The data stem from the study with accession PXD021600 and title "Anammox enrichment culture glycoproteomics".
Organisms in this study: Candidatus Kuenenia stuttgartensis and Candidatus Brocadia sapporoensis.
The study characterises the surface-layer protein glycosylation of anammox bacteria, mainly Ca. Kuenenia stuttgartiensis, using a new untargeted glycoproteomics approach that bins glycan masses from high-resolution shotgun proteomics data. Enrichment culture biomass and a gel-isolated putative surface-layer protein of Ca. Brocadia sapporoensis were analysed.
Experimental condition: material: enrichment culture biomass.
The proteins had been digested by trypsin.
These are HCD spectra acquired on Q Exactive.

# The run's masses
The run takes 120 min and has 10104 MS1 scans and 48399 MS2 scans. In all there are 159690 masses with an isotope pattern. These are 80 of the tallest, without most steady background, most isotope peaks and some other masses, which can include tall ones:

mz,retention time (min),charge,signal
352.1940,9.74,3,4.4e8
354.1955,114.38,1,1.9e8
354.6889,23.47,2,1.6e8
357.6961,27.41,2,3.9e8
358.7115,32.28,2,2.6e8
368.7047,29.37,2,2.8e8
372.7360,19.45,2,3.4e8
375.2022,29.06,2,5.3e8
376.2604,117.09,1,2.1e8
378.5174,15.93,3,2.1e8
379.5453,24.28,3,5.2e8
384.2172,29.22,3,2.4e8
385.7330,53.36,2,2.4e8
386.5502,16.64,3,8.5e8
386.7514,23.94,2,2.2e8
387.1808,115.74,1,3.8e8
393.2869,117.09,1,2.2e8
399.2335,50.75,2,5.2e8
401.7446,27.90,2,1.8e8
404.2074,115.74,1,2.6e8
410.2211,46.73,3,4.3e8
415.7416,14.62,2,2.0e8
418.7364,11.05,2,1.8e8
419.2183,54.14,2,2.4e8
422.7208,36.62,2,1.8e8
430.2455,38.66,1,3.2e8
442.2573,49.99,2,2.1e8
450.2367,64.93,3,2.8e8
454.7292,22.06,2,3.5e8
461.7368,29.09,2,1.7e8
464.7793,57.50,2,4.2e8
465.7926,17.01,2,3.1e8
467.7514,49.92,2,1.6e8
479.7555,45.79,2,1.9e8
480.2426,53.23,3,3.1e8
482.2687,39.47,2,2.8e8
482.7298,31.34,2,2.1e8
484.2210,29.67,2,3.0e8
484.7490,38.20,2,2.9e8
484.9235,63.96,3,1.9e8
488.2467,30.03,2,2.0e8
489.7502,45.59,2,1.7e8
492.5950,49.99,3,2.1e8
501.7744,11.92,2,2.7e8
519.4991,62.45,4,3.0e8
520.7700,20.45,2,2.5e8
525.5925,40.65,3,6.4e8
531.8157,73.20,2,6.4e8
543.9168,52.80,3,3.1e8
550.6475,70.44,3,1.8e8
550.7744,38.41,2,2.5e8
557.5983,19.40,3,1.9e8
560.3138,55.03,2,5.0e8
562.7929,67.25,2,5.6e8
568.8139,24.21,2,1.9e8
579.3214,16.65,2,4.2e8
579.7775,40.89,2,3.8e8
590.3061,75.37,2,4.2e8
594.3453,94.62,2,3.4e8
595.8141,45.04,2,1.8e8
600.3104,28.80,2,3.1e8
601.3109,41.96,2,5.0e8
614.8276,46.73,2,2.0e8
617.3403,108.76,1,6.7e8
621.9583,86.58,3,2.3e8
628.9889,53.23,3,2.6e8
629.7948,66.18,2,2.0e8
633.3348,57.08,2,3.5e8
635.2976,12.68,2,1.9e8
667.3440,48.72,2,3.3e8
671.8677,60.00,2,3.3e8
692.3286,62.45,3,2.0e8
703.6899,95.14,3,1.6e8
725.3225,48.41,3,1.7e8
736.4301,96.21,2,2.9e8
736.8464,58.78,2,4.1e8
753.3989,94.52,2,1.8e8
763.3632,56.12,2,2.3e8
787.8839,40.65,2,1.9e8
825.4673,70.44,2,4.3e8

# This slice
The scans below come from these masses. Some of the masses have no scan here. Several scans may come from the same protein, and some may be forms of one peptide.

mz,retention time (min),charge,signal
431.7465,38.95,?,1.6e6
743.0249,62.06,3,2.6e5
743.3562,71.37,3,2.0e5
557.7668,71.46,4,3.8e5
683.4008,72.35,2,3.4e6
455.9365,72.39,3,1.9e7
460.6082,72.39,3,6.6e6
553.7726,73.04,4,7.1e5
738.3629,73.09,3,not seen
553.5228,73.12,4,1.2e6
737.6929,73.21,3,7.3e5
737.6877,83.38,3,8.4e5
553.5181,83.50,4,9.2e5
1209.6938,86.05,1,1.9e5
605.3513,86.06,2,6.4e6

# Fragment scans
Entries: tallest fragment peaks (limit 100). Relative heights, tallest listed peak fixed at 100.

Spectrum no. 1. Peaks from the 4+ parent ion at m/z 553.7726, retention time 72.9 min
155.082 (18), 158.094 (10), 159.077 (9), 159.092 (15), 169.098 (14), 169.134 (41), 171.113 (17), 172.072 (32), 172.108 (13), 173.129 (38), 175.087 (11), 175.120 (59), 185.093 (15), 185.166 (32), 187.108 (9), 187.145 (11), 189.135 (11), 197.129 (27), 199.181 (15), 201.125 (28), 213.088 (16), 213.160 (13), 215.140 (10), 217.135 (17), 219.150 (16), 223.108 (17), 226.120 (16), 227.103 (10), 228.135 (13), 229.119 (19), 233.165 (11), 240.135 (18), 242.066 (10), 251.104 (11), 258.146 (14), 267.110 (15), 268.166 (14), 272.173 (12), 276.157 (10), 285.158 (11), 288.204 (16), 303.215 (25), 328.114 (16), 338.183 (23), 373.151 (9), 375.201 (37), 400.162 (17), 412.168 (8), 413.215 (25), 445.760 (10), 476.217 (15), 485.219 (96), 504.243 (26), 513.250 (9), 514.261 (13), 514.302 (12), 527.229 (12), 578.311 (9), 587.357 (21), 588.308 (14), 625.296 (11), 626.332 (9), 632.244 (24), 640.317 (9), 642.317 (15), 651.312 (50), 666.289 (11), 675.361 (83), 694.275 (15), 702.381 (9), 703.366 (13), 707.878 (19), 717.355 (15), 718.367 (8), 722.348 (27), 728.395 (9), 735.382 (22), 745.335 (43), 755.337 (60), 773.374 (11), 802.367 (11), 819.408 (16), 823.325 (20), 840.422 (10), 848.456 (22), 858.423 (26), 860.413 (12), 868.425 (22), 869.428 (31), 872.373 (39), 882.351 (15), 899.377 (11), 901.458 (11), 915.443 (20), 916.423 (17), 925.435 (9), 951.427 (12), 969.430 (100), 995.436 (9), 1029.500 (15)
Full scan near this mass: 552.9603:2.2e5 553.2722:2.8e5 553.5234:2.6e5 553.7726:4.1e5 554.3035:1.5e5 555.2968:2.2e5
Suggested sequence: NGLTMHFDIIVPDDQTHEK at M+2
Est. probability: 0.99
What each peak is: 172.072 = b2, 258.146 = y2-H2O, 276.157 = y2, 285.158 = b3, 328.114 = internal PDD, 400.162 = internal HFD, 413.215 = y3, 476.217 = y8-H2O 2+, 485.219 = y8 2+, 513.250 = internal HFDI, 514.261 = y4, 625.296 = y5-NH3, 642.317 = y5, 718.367 = b13-H2O 2+, 872.373 = y7, 899.377 = b8-NH3, 951.427 = y8-H2O, 969.430 = y8, 1029.500 = b9

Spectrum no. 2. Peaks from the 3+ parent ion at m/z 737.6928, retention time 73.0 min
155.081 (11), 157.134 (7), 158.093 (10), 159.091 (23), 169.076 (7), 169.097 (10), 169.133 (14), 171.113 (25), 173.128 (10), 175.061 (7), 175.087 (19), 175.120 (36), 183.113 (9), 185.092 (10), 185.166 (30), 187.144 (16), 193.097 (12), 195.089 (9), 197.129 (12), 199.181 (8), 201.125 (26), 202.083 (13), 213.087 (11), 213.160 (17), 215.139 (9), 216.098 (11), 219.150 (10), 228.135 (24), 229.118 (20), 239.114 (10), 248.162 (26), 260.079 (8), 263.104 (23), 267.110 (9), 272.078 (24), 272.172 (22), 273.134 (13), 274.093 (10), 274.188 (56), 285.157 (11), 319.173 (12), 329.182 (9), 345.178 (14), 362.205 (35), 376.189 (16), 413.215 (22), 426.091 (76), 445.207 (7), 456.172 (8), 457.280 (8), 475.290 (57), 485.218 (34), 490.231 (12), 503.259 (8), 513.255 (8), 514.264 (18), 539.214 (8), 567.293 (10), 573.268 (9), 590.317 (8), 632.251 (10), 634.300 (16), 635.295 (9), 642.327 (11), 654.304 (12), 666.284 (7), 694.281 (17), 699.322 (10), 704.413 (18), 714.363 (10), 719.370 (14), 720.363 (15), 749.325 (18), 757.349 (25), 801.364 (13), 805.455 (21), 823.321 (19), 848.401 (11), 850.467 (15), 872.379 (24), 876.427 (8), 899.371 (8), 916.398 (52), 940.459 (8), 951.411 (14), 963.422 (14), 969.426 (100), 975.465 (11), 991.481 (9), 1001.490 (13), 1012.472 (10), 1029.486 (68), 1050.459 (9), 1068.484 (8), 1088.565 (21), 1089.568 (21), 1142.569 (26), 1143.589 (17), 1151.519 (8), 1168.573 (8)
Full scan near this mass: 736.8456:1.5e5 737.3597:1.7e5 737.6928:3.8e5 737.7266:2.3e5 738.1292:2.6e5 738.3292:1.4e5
Suggested sequence: NGLTMHFDIIVPDDQTHEK at M+1
Est. probability: 0.98
What each peak is: 285.157 = b3, 376.189 = internal FDI, 413.215 = y3, 456.172 = internal PDDQ, 485.218 = y8 2+, 514.264 = y4, 642.327 = y5, 654.304 = b6, 694.281 = internal PDDQTH, 757.349 = y6, 801.364 = b7, 872.379 = y7, 899.371 = b8-NH3, 916.398 = b8, 951.411 = y8-H2O, 969.426 = y8, 1001.490 = a9, 1029.486 = b9, 1068.484 = y9, 1142.569 = b10

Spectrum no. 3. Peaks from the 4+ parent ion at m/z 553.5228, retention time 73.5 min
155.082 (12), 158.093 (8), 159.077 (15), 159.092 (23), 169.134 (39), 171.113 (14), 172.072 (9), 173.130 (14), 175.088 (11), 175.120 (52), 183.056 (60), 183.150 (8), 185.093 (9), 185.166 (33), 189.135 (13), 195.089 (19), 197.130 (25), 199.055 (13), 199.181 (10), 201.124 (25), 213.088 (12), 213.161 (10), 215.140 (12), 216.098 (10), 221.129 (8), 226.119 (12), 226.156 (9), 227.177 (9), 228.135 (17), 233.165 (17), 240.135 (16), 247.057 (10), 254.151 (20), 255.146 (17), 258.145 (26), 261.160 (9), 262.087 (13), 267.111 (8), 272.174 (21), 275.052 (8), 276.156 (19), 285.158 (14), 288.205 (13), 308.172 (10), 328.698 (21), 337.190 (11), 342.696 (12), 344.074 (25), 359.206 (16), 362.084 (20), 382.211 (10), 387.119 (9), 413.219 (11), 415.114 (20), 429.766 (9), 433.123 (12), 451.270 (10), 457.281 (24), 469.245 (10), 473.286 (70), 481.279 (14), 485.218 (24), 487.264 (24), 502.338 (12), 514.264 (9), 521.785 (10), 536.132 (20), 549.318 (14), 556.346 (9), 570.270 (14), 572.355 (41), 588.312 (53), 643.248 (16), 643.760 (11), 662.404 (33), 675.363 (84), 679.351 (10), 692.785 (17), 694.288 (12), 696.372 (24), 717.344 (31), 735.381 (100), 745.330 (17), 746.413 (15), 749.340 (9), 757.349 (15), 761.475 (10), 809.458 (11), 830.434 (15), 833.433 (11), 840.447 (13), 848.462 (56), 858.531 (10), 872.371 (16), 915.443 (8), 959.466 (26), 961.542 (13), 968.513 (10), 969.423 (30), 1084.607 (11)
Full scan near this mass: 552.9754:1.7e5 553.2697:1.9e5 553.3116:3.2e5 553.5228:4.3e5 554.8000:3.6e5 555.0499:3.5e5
Suggested sequence: NGLTMHFDIIVPDDQTHEK at M+1
Est. probability: 0.90
What each peak is: 172.072 = b2, 258.145 = y2-H2O, 276.156 = y2, 285.158 = b3, 413.219 = y3, 485.218 = y8 2+, 514.264 = y4, 757.349 = y6, 872.371 = y7, 969.423 = y8

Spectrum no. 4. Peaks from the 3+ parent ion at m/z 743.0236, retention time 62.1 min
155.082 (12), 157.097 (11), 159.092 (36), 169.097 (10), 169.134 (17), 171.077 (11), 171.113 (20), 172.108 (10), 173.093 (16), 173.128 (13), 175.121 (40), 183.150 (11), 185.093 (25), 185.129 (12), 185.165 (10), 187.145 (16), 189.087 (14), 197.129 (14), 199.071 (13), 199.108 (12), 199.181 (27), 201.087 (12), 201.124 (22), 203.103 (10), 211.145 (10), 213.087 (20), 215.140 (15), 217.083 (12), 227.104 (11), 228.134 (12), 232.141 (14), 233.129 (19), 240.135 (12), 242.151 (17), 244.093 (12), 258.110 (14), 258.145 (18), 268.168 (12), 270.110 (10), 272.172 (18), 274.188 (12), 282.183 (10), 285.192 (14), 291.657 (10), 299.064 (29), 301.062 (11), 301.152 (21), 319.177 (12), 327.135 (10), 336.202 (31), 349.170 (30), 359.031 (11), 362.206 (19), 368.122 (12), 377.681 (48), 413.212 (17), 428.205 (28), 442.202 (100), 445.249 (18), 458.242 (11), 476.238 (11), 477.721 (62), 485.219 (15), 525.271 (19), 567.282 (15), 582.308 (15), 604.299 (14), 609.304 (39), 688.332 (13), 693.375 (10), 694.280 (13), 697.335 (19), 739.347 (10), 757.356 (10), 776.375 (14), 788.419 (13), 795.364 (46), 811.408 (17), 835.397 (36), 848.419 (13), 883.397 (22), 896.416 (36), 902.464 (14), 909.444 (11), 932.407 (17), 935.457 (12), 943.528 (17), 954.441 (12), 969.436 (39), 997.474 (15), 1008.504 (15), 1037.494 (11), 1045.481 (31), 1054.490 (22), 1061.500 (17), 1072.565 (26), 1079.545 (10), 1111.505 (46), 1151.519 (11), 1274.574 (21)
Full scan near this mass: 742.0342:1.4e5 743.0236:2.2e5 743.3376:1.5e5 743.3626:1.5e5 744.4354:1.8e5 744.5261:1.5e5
Suggested sequence: unknown

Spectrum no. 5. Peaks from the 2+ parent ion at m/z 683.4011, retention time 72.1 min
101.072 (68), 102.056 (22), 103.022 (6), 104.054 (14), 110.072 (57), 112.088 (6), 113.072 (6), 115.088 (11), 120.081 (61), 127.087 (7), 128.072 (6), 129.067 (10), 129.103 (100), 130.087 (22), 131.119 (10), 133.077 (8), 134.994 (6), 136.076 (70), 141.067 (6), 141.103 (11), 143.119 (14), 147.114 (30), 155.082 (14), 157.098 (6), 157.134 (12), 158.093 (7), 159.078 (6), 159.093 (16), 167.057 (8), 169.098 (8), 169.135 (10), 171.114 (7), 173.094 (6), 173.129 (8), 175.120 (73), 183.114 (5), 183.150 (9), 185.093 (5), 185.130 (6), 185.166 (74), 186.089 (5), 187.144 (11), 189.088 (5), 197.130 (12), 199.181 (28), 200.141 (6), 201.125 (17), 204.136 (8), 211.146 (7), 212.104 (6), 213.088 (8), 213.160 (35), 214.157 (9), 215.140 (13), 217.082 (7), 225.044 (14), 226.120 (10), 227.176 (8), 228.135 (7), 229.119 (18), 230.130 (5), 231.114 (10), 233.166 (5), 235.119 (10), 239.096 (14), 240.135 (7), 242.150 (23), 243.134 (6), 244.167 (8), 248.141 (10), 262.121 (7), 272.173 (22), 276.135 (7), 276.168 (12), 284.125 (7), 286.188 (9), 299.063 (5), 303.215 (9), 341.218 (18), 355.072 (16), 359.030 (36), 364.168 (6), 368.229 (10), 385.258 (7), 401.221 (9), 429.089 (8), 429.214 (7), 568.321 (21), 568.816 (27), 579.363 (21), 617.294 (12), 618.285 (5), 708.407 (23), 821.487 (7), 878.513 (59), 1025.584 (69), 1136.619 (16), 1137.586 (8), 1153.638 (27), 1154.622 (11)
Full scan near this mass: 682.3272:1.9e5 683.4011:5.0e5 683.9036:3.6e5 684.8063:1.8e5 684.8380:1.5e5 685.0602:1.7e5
Suggested sequence: VLQFGLEYLKR
Est. probability: 0.99
What each peak is: 101.072 = imm Q, 102.056 = imm E, 112.088 = imm R-NH3, 120.081 = imm F, 136.076 = imm Y, 158.093 = y1-NH3, 175.120 = y1, 185.166 = a2, 213.160 = b2, 286.188 = y2-NH3, 303.215 = y2, 341.218 = b3, 568.321 = y9-H2O 2+, 568.816 = y9-NH3 2+, 579.363 = y4, 708.407 = y5, 821.487 = y6, 878.513 = y7, 1025.584 = y8, 1136.619 = y9-NH3, 1153.638 = y9

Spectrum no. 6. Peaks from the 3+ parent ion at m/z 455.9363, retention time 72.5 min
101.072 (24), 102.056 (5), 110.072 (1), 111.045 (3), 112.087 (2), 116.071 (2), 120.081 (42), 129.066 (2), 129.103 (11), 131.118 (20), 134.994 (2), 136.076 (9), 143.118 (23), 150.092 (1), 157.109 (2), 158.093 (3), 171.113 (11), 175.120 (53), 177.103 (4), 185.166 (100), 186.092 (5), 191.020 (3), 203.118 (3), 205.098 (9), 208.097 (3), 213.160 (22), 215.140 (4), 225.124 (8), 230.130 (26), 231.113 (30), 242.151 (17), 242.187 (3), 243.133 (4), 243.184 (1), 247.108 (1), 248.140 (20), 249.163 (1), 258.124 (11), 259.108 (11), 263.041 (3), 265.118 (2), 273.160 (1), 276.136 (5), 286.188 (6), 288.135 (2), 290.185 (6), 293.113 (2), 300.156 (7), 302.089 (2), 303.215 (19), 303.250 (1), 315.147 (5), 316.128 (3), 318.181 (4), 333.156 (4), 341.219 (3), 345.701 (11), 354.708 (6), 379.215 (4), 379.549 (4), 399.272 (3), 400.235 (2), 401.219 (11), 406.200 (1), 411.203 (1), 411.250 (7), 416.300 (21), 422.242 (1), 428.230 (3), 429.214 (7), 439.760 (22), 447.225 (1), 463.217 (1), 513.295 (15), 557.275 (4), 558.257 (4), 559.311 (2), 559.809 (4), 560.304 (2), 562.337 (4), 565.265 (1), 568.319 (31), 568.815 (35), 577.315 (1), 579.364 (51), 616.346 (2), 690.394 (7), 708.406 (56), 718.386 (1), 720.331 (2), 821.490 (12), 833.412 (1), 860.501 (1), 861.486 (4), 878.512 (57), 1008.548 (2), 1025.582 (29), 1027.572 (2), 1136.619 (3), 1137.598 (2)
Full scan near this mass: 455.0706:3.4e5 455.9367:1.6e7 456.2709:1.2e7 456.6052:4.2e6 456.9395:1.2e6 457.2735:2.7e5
The same neutral mass as scan 5, at another charge and at about the same time. Shared peaks include scan 5's b3, y1, y2, y4, y5, y6, y7 and y8.
Suggested sequence: VLQFGLEYLKR
Est. probability: 0.99
What each peak is: 101.072 = imm Q, 102.056 = imm E, 112.087 = imm R-NH3, 120.081 = imm F, 136.076 = imm Y, 143.118 = internal GL-CO, 157.109 = y1-H2O, 158.093 = y1-NH3, 171.113 = internal GL, 175.120 = y1, 177.103 = internal FG-CO, 185.166 = a2, 205.098 = internal FG, 213.160 = b2, 215.140 = internal LE-CO, 225.124 = internal LE-H2O, 242.151 = internal LQ, 242.187 = internal LK, 243.133 = internal LE, 248.140 = internal QF-CO, 265.118 = internal EY-CO, 276.136 = internal QF, 286.188 = y2-NH3, 290.185 = y4 2+, 293.113 = internal EY, 300.156 = internal GLE, 303.215 = y2, 318.181 = internal FGL, 333.156 = internal QFG, 341.219 = b3, 345.701 = y5-H2O 2+, 354.708 = y5 2+, 399.272 = y3-NH3, 406.200 = internal LEY, 411.250 = y6 2+, 416.300 = y3, 439.760 = y7 2+, 447.225 = internal FGLE, 513.295 = y8 2+, 562.337 = y4-NH3, 568.319 = y9-H2O 2+, 568.815 = y9-NH3 2+, 579.364 = y4, 690.394 = y5-H2O, 708.406 = y5, 821.490 = y6, 860.501 = y7-H2O, 861.486 = y7-NH3, 878.512 = y7, 1008.548 = y8-NH3, 1025.582 = y8, 1136.619 = y9-NH3

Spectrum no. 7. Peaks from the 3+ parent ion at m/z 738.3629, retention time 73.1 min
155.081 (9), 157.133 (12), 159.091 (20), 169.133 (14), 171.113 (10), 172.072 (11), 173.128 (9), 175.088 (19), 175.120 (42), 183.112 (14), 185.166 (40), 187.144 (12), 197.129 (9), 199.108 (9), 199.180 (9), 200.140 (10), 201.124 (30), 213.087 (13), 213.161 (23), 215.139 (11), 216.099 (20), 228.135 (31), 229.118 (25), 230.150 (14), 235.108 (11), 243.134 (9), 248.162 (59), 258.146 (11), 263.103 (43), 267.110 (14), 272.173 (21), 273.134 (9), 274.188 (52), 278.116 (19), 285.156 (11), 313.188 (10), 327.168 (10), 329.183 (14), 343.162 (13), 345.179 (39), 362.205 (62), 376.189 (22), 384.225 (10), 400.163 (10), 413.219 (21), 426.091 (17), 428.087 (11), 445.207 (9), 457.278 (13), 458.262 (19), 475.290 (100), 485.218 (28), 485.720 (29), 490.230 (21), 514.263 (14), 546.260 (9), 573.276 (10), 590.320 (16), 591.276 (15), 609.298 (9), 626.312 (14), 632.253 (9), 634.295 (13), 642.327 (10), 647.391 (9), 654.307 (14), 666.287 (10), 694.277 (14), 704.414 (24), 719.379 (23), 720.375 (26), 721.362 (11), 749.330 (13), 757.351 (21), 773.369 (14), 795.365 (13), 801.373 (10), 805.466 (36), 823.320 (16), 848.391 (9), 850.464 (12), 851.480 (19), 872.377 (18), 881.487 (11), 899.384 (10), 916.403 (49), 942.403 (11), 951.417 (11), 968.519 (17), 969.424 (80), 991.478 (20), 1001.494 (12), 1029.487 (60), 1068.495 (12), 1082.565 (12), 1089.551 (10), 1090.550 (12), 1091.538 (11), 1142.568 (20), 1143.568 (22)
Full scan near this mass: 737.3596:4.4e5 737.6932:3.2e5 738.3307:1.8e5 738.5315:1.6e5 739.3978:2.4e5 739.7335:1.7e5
Suggested sequence: NGLTMHFDIIVPDDQTHEK at M+3
Est. probability: 0.99
What each peak is: 172.072 = b2, 258.146 = y2-H2O, 285.156 = b3, 376.189 = internal FDI, 400.163 = internal HFD, 413.219 = y3, 485.218 = y8 2+, 485.720 = y8 2+ iso1, 514.263 = y4, 626.312 = a6, 642.327 = y5, 654.307 = b6, 694.277 = internal PDDQTH, 757.351 = y6, 801.373 = b7, 872.377 = y7, 916.403 = b8, 951.417 = y8-H2O, 969.424 = y8, 1001.494 = a9, 1029.487 = b9, 1068.495 = y9, 1142.568 = b10, 1143.568 = b10 iso1

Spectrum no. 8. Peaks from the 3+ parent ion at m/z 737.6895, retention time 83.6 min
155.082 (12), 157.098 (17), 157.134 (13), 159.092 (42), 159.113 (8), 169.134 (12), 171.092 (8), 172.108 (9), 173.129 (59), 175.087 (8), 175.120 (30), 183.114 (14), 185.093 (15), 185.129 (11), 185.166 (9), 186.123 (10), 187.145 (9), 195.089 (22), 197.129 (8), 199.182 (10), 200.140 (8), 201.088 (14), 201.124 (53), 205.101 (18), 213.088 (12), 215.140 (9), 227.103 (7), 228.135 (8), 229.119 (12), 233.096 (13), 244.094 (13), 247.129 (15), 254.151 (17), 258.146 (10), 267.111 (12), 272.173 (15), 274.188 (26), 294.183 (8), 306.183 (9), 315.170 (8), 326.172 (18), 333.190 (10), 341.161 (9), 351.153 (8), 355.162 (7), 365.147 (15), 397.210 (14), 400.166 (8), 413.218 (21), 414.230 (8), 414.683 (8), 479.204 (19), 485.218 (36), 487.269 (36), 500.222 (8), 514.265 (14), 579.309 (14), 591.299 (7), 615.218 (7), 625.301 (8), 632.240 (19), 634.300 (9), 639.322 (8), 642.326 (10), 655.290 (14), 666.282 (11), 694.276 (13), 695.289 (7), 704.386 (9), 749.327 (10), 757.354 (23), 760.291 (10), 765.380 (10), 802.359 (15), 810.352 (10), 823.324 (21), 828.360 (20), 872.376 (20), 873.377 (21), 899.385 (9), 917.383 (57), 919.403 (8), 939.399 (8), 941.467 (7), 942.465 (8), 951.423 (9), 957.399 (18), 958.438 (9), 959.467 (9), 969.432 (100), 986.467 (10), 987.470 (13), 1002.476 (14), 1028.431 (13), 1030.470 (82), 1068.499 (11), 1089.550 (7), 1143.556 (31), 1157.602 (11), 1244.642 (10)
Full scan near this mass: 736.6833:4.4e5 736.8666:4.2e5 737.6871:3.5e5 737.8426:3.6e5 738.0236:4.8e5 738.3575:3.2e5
Suggested sequence: N[+0.9840]GLTMHFDIIVPDDQTHEK
Est. probability: 0.95
What each peak is: 258.146 = a3, 400.166 = internal HFD, 413.218 = y3, 485.218 = y8 2+, 500.222 = b5-H2O, 514.265 = y4, 591.299 = y10 2+, 625.301 = y5-NH3, 639.322 = y11-NH3 2+, 642.326 = y5, 655.290 = b6, 757.354 = y6, 802.359 = b7, 872.376 = y7, 873.377 = y7 iso1, 899.385 = b8-H2O, 917.383 = b8, 951.423 = y8-H2O, 969.432 = y8, 1002.476 = a9, 1030.470 = b9, 1068.499 = y9, 1143.556 = b10

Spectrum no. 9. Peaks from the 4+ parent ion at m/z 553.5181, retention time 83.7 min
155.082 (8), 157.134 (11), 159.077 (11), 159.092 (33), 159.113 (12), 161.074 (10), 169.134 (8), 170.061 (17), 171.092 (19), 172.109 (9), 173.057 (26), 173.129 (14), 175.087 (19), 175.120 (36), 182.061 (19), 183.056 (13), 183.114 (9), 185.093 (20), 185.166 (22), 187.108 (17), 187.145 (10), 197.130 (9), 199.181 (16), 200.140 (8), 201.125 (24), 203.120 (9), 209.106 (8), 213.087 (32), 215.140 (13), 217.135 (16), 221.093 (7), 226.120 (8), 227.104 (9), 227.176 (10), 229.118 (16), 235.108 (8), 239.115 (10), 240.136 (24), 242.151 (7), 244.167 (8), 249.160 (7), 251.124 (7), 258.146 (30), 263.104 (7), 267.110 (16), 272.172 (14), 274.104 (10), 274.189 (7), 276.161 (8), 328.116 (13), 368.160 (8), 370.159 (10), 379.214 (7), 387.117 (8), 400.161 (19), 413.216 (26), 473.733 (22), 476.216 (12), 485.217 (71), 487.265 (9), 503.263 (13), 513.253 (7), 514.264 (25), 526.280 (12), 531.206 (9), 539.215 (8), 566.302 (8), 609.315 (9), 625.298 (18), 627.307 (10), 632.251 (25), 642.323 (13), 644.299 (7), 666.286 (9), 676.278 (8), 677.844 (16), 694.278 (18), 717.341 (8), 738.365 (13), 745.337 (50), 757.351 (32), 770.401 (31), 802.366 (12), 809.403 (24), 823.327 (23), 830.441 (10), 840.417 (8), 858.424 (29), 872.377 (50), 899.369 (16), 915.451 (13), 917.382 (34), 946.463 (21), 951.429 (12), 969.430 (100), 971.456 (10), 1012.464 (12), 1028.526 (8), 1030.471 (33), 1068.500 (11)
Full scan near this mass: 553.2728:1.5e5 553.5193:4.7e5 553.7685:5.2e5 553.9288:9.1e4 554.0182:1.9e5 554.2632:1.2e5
The same neutral mass as scan 8, at another charge and at about the same time. Recurring here: scan 8's y3, y4, y5, y6, y7, y8, y8 2+ and y9.
Suggested sequence: N[+0.9840]GLTMHFDIIVPDDQTHEK
Est. probability: 0.98
What each peak is: 173.057 = b2, 258.146 = a3, 328.116 = internal PDD, 368.160 = internal THE, 370.159 = b4-NH3, 400.161 = internal HFD, 413.216 = y3, 476.216 = y8-H2O 2+, 485.217 = y8 2+, 514.264 = y4, 531.206 = internal MHFD, 625.298 = y5-NH3, 642.323 = y5, 694.278 = internal PDDQTH, 757.351 = y6, 802.366 = b7, 872.377 = y7, 899.369 = b8-H2O, 917.382 = b8, 951.429 = y8-H2O, 969.430 = y8, 1012.464 = b9-H2O, 1030.471 = b9, 1068.500 = y9

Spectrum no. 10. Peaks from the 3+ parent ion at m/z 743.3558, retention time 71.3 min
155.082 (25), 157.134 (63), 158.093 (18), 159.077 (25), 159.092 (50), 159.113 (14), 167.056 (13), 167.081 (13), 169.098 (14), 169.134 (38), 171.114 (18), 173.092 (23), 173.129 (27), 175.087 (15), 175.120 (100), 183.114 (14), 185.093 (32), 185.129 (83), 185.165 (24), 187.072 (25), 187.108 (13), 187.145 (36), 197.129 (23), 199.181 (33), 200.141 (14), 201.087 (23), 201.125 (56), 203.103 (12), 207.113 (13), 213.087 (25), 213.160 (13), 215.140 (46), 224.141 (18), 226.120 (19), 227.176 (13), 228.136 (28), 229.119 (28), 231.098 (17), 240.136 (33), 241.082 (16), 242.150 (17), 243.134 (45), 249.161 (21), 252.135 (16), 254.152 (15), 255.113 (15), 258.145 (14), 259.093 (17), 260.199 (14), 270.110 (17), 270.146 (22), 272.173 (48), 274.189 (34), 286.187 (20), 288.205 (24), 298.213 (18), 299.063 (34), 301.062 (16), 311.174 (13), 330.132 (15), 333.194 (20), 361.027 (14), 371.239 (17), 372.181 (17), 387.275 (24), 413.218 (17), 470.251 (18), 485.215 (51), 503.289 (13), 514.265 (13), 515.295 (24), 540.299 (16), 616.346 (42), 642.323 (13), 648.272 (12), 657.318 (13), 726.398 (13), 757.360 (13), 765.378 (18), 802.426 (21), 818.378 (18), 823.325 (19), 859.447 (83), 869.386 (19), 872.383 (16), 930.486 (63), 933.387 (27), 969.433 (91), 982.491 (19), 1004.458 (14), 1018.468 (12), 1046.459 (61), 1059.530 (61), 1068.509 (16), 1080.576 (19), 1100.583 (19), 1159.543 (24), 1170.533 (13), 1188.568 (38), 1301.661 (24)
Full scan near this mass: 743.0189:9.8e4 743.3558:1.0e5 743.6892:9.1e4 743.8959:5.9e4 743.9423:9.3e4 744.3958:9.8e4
Suggested sequence: N[+0.9840]GLTM[+15.9949]HFDIIVPDDQTHEK at M+1
Est. probability: 0.75
What each peak is: 207.113 = y3 2+, 258.145 = a3, 413.218 = y3, 485.215 = y8 2+, 514.265 = y4, 642.323 = y5, 757.360 = y6, 869.386 = b8-CH4SO, 872.383 = y7, 933.387 = b8, 969.433 = y8, 1018.468 = a9, 1046.459 = b9, 1068.509 = y9, 1159.543 = b10

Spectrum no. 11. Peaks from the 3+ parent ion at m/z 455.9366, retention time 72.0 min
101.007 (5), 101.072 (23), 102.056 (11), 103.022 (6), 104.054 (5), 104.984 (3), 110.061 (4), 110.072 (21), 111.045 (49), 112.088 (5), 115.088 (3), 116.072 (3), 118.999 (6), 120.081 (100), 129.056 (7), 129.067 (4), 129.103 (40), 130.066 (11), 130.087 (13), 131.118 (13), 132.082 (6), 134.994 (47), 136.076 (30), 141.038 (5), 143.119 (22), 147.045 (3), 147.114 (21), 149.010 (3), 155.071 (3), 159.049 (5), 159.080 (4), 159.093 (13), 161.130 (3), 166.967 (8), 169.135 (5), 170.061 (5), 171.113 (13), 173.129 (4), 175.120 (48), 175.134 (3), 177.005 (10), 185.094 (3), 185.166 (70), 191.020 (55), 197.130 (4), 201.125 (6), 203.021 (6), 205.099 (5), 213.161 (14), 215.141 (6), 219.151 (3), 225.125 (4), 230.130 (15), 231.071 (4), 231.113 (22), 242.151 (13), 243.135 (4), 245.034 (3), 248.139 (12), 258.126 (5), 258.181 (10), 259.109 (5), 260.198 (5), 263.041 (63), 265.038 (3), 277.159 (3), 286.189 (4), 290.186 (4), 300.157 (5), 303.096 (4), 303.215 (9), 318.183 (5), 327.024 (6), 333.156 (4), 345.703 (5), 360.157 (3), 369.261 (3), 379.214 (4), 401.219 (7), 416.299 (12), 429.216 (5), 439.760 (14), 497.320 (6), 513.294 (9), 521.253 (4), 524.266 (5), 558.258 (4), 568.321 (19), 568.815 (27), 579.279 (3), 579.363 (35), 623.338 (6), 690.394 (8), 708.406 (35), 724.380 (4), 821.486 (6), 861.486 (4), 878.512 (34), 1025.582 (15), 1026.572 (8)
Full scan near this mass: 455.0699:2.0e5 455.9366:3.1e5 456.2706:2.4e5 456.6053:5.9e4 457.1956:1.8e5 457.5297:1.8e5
Same neutral mass as scan 5, in a different charge state and at about the same time. Shared peaks include scan 5's b2, y1, y2, y4, y5, y6, y7 and y8.
Suggested sequence: VLQFGLEYLKR
Est. probability: 0.99
What each peak is: 101.072 = imm Q, 102.056 = imm E, 112.088 = imm R-NH3, 120.081 = imm F, 136.076 = imm Y, 175.120 = y1, 185.166 = a2, 213.161 = b2, 286.189 = y2-NH3, 290.186 = y4 2+, 300.157 = internal GLE, 303.215 = y2, 318.183 = internal FGL, 333.156 = internal QFG, 345.703 = y5-H2O 2+, 416.299 = y3, 439.760 = y7 2+, 513.294 = y8 2+, 568.321 = y9-H2O 2+, 568.815 = y9-NH3 2+, 579.363 = y4, 690.394 = y5-H2O, 708.406 = y5, 821.486 = y6, 861.486 = y7-NH3, 878.512 = y7, 1025.582 = y8

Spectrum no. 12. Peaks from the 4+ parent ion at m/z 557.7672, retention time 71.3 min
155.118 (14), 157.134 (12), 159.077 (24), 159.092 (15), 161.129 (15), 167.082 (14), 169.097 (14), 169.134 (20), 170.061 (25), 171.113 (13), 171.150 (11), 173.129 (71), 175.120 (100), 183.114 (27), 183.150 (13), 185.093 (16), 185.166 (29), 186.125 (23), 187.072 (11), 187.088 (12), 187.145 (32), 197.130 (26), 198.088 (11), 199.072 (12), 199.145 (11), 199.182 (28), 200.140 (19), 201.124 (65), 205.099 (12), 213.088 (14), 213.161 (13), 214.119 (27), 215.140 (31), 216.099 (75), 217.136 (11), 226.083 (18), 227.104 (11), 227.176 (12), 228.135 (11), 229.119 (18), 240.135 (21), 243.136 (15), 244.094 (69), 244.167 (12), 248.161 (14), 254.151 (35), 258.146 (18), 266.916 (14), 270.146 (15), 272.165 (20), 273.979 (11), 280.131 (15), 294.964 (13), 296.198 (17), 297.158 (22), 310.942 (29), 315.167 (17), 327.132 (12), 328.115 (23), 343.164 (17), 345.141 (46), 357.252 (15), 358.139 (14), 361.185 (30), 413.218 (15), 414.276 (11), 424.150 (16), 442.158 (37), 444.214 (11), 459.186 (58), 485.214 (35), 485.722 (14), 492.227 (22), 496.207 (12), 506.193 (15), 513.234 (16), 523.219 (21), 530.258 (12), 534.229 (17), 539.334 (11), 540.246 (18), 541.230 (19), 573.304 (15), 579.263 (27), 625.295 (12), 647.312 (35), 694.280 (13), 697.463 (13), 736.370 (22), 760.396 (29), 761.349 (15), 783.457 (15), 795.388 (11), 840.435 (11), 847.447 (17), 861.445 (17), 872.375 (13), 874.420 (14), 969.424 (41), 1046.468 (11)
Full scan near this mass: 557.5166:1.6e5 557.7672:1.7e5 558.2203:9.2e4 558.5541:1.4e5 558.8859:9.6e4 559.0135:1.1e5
Suggested sequence: N[+0.9840]GLTM[+15.9949]HFDIIVPDDQTHEK at M+1
Est. probability: 0.30
What each peak is: 258.146 = a3, 413.218 = y3, 485.214 = y8 2+, 534.229 = b5, 625.295 = y5-NH3, 872.375 = y7, 969.424 = y8, 1046.468 = b9

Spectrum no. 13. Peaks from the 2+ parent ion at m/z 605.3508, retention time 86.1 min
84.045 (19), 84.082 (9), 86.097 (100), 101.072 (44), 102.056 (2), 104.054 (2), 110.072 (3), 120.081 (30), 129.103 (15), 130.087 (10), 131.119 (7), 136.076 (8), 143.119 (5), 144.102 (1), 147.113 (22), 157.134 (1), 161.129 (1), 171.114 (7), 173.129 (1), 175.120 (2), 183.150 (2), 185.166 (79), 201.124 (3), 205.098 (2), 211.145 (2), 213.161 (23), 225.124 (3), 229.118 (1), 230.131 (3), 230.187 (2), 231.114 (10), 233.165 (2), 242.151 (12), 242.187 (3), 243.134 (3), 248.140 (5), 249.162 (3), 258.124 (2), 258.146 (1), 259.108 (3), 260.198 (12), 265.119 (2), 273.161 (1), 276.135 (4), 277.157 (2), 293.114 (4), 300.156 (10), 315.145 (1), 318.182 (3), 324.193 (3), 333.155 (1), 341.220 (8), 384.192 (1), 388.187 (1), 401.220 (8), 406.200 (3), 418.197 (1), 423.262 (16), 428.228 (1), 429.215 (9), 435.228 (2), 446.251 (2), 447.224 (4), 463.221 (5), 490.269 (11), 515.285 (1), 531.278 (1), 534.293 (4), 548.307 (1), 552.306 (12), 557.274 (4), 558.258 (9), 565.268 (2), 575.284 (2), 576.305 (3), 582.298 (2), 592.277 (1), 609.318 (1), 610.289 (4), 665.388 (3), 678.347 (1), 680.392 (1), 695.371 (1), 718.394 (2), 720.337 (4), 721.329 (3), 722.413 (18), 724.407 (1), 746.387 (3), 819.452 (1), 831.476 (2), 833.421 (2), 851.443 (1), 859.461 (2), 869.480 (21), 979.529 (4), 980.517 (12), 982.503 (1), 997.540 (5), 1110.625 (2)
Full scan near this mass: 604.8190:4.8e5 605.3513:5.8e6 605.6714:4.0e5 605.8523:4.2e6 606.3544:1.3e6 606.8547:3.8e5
Against scan 6, the neutral mass is about 156.10 Da lighter. Recurring here: scan 6's b2 and b3. Moved by the same mass: scan 6's y2 to 147.113 (y1 here), y3 to 260.198 (y2 here), y4 to 423.262 (y3 here), y5 to 552.306 (y4 here), y6 to 665.388 (y5 here).
Suggested sequence: VLQFGLEYLK
Est. probability: 0.99
What each peak is: 84.045 = imm E-H2O, 84.082 = imm K-NH3, 86.097 = imm L/I, 101.072 = imm Q, 102.056 = imm E, 120.081 = imm F, 129.103 = y1-H2O, 130.087 = y1-NH3, 136.076 = imm Y, 143.119 = internal GL-CO, 147.113 = y1, 171.114 = internal GL, 185.166 = a2, 205.098 = internal FG, 213.161 = b2, 225.124 = internal LE-H2O, 242.151 = internal LQ, 242.187 = y2-H2O, 243.134 = internal LE, 248.140 = internal QF-CO, 249.162 = internal YL-CO, 260.198 = y2, 265.119 = internal EY-CO, 276.135 = internal QF, 277.157 = internal YL, 293.114 = internal EY, 300.156 = internal GLE, 318.182 = internal FGL, 324.193 = b3-NH3, 333.155 = internal QFG, 341.220 = b3, 388.187 = internal LEY-H2O, 406.200 = internal LEY, 423.262 = y3, 447.224 = internal FGLE, 463.221 = internal GLEY, 490.269 = y8-H2O 2+, 534.293 = y4-H2O, 552.306 = y4, 665.388 = y5, 722.413 = y6, 869.480 = y7, 979.529 = y8-H2O, 980.517 = y8-NH3, 997.540 = y8, 1110.625 = y9

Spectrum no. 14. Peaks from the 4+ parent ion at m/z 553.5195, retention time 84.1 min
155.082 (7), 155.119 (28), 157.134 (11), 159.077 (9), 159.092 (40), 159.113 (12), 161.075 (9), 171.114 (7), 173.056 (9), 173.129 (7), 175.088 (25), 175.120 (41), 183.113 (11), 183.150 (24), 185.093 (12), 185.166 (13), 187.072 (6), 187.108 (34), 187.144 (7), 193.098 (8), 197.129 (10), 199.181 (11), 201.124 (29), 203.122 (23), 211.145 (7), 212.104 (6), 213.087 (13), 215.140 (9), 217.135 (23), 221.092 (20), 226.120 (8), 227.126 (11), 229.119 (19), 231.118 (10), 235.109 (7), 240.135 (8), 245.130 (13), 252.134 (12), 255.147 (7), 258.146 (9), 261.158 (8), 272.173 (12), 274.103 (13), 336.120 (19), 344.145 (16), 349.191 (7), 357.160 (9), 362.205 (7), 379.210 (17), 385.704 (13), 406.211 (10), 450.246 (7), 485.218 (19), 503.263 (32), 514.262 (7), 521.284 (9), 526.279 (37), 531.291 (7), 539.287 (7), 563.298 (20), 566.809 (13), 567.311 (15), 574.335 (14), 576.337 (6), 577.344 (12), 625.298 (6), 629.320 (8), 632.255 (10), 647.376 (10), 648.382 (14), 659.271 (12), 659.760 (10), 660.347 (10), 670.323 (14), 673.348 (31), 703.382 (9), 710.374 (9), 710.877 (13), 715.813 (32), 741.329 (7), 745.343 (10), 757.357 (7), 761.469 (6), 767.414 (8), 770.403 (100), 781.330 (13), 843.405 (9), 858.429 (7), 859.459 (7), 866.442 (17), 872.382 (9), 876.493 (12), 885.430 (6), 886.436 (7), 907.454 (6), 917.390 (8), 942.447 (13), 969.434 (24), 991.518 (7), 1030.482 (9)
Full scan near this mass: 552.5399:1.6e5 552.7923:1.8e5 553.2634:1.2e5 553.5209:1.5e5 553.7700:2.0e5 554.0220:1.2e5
The same neutral mass as scan 8, in a different charge state and at about the same time. Shared peaks include that scan's b8, b9, y4, y6, y7, y8 and y8 2+.
Suggested sequence: N[+0.9840]GLTMHFDIIVPDDQTHEK
Est. probability: 0.85
What each peak is: 173.056 = b2, 258.146 = a3, 485.218 = y8 2+, 514.262 = y4, 625.298 = y5-NH3, 757.357 = y6, 872.382 = y7, 917.390 = b8, 969.434 = y8, 1030.482 = b9

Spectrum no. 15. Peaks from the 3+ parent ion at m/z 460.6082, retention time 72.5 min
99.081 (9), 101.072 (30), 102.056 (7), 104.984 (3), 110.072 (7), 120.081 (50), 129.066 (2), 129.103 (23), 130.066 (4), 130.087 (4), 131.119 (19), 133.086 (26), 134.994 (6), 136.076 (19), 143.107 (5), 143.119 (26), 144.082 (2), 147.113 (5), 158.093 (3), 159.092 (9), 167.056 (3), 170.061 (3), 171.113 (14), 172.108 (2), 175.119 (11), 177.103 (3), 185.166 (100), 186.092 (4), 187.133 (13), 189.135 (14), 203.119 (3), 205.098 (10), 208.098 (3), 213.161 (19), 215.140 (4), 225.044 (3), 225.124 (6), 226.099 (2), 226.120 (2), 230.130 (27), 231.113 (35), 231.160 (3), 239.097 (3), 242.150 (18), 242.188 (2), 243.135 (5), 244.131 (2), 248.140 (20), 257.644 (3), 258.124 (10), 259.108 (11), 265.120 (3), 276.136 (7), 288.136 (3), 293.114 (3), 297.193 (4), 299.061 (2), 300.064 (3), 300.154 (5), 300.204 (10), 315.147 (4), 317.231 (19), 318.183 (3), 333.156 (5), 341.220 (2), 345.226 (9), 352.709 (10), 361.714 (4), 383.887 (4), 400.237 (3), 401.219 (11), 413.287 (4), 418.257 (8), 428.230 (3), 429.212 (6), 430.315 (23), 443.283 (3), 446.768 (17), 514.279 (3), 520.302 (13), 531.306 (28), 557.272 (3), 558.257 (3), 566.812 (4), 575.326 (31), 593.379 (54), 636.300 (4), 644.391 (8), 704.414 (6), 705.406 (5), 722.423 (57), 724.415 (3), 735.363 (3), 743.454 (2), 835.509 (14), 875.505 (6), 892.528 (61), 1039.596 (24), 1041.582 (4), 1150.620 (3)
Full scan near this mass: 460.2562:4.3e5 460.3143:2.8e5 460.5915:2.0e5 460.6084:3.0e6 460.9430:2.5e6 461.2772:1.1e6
Against scan 11, the neutral mass is about 14.01 Da heavier. Shared peaks include that scan's b2. Moved by the same mass, divided by the ion's charge: scan 11's y1 to 189.135, y2 to 317.231, y3 to 430.315, y4 to 593.379, y4 2+ to 297.193.
Suggested sequence: VLQFGLEYLKR[+14.0157]
Est. probability: 0.55
Lower-ranked matches: VLQFGLEYLK[+14.0157]R [0.35]
The peaks do not settle the modification site.
What each peak is (top candidate): 101.072 = imm Q, 102.056 = imm E, 120.081 = imm F, 136.076 = imm Y, 143.119 = internal GL-CO, 171.113 = internal GL, 172.108 = y1-NH3, 177.103 = internal FG-CO, 185.166 = a2, 189.135 = y1, 205.098 = internal FG, 213.161 = b2, 215.140 = internal LE-CO, 225.124 = internal LE-H2O, 242.150 = internal LQ, 242.188 = internal LK, 243.135 = internal LE, 248.140 = internal QF-CO, 265.120 = internal EY-CO, 276.136 = internal QF, 293.114 = internal EY, 297.193 = y4 2+, 300.154 = internal GLE, 300.204 = y2-NH3, 317.231 = y2, 318.183 = internal FGL, 333.156 = internal QFG, 341.220 = b3, 352.709 = y5-H2O 2+, 361.714 = y5 2+, 413.287 = y3-NH3, 418.257 = y6 2+, 430.315 = y3, 446.768 = y7 2+, 520.302 = y8 2+, 575.326 = y9-H2O 2+, 593.379 = y4, 704.414 = y5-H2O, 722.423 = y5, 835.509 = y6, 875.505 = y7-NH3, 892.528 = y7, 1039.596 = y8, 1150.620 = y9-NH3

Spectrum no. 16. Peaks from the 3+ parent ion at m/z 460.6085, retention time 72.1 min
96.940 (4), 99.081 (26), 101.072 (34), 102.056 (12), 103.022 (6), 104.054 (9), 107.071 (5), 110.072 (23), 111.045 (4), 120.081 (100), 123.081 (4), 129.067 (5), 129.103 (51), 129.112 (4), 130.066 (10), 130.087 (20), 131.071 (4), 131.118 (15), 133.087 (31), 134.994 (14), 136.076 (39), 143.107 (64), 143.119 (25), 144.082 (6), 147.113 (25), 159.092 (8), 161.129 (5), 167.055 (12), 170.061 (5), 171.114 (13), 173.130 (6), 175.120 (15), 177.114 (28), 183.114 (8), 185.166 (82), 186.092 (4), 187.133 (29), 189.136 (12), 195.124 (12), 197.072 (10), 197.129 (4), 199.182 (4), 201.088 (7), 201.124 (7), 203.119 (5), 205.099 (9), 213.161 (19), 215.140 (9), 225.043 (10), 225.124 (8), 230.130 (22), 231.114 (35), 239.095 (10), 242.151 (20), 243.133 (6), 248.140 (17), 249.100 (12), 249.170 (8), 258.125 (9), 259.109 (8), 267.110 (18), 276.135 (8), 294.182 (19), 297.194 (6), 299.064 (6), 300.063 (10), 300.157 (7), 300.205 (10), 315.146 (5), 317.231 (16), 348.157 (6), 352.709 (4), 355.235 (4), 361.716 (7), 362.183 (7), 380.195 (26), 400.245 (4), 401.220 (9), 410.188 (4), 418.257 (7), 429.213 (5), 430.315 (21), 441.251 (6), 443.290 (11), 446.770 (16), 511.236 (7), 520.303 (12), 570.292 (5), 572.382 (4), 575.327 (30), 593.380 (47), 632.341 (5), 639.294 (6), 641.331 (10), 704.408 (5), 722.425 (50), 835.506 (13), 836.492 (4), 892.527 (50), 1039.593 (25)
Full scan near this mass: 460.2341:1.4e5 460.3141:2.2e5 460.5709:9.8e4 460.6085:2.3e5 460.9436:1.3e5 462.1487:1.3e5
Against scan 11, this peptide measures about 14.02 Da heavier. Shared peaks include scan 11's b2 and y1. Moved by the same mass, divided by the ion's charge: scan 11's y2 to 317.231, y3 to 430.315, y4 to 593.380, y4 2+ to 297.194, y5 to 722.425.
Suggested sequence: VLQFGLEYLK[+14.0157]R
Est. probability: 0.55
Lower-ranked matches: VLQFGLEYLKR[+14.0157] [0.35]
The peaks do not settle the modification site.
What each peak is (top candidate): 101.072 = imm Q, 102.056 = imm E, 120.081 = imm F, 136.076 = imm Y, 175.120 = y1, 185.166 = a2, 213.161 = b2, 297.194 = y4 2+, 300.157 = internal GLE, 300.205 = y2-NH3, 317.231 = y2, 352.709 = y5-H2O 2+, 361.716 = y5 2+, 418.257 = y6 2+, 430.315 = y3, 446.770 = y7 2+, 520.303 = y8 2+, 575.327 = y9-H2O 2+, 593.380 = y4, 704.408 = y5-H2O, 722.425 = y5, 835.506 = y6, 892.527 = y7, 1039.593 = y8

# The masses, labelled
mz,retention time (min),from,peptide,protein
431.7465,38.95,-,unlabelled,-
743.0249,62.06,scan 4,unlabelled,-
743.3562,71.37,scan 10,N[+0.9840]GLTM[+15.9949]HFDIIVPDDQTHEK at M+1 (uncertain),"DUF2024 domain-containing protein (Q1PV11), if the peptide is right"
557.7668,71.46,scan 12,N[+0.9840]GLTM[+15.9949]HFDIIVPDDQTHEK at M+1 (only a guess),"DUF2024 domain-containing protein (Q1PV11), if the peptide is right"
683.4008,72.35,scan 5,VLQFGLEYLKR,DUF2024 domain-containing protein (Q1PV11)
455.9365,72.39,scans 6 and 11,VLQFGLEYLKR,DUF2024 domain-containing protein (Q1PV11)
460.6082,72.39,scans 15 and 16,VLQFGLEYLK[+14.0157]R (site uncertain),DUF2024 domain-containing protein (Q1PV11)
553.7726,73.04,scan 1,NGLTMHFDIIVPDDQTHEK at M+2,DUF2024 domain-containing protein (Q1PV11)
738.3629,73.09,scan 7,NGLTMHFDIIVPDDQTHEK at M+3,DUF2024 domain-containing protein (Q1PV11)
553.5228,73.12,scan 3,NGLTMHFDIIVPDDQTHEK at M+1,DUF2024 domain-containing protein (Q1PV11)
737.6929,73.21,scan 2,NGLTMHFDIIVPDDQTHEK at M+1,DUF2024 domain-containing protein (Q1PV11)
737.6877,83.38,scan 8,N[+0.9840]GLTMHFDIIVPDDQTHEK,DUF2024 domain-containing protein (Q1PV11)
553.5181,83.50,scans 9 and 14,N[+0.9840]GLTMHFDIIVPDDQTHEK,DUF2024 domain-containing protein (Q1PV11)
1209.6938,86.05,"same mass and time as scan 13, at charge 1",VLQFGLEYLK,DUF2024 domain-containing protein (Q1PV11)
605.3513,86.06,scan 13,VLQFGLEYLK,DUF2024 domain-containing protein (Q1PV11)

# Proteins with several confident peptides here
- Scans 1, 2, 3, 5, 6, 7, 8, 9, 11, 13, 14, 15 and 16: 3 peptides of DUF2024 domain-containing protein (KsCSTR_01400, Q1PV11, Kuenenia stuttgartiensis). These scans cover residues 14-43 of its 86 residues. Scans 10 and 12 may belong here too.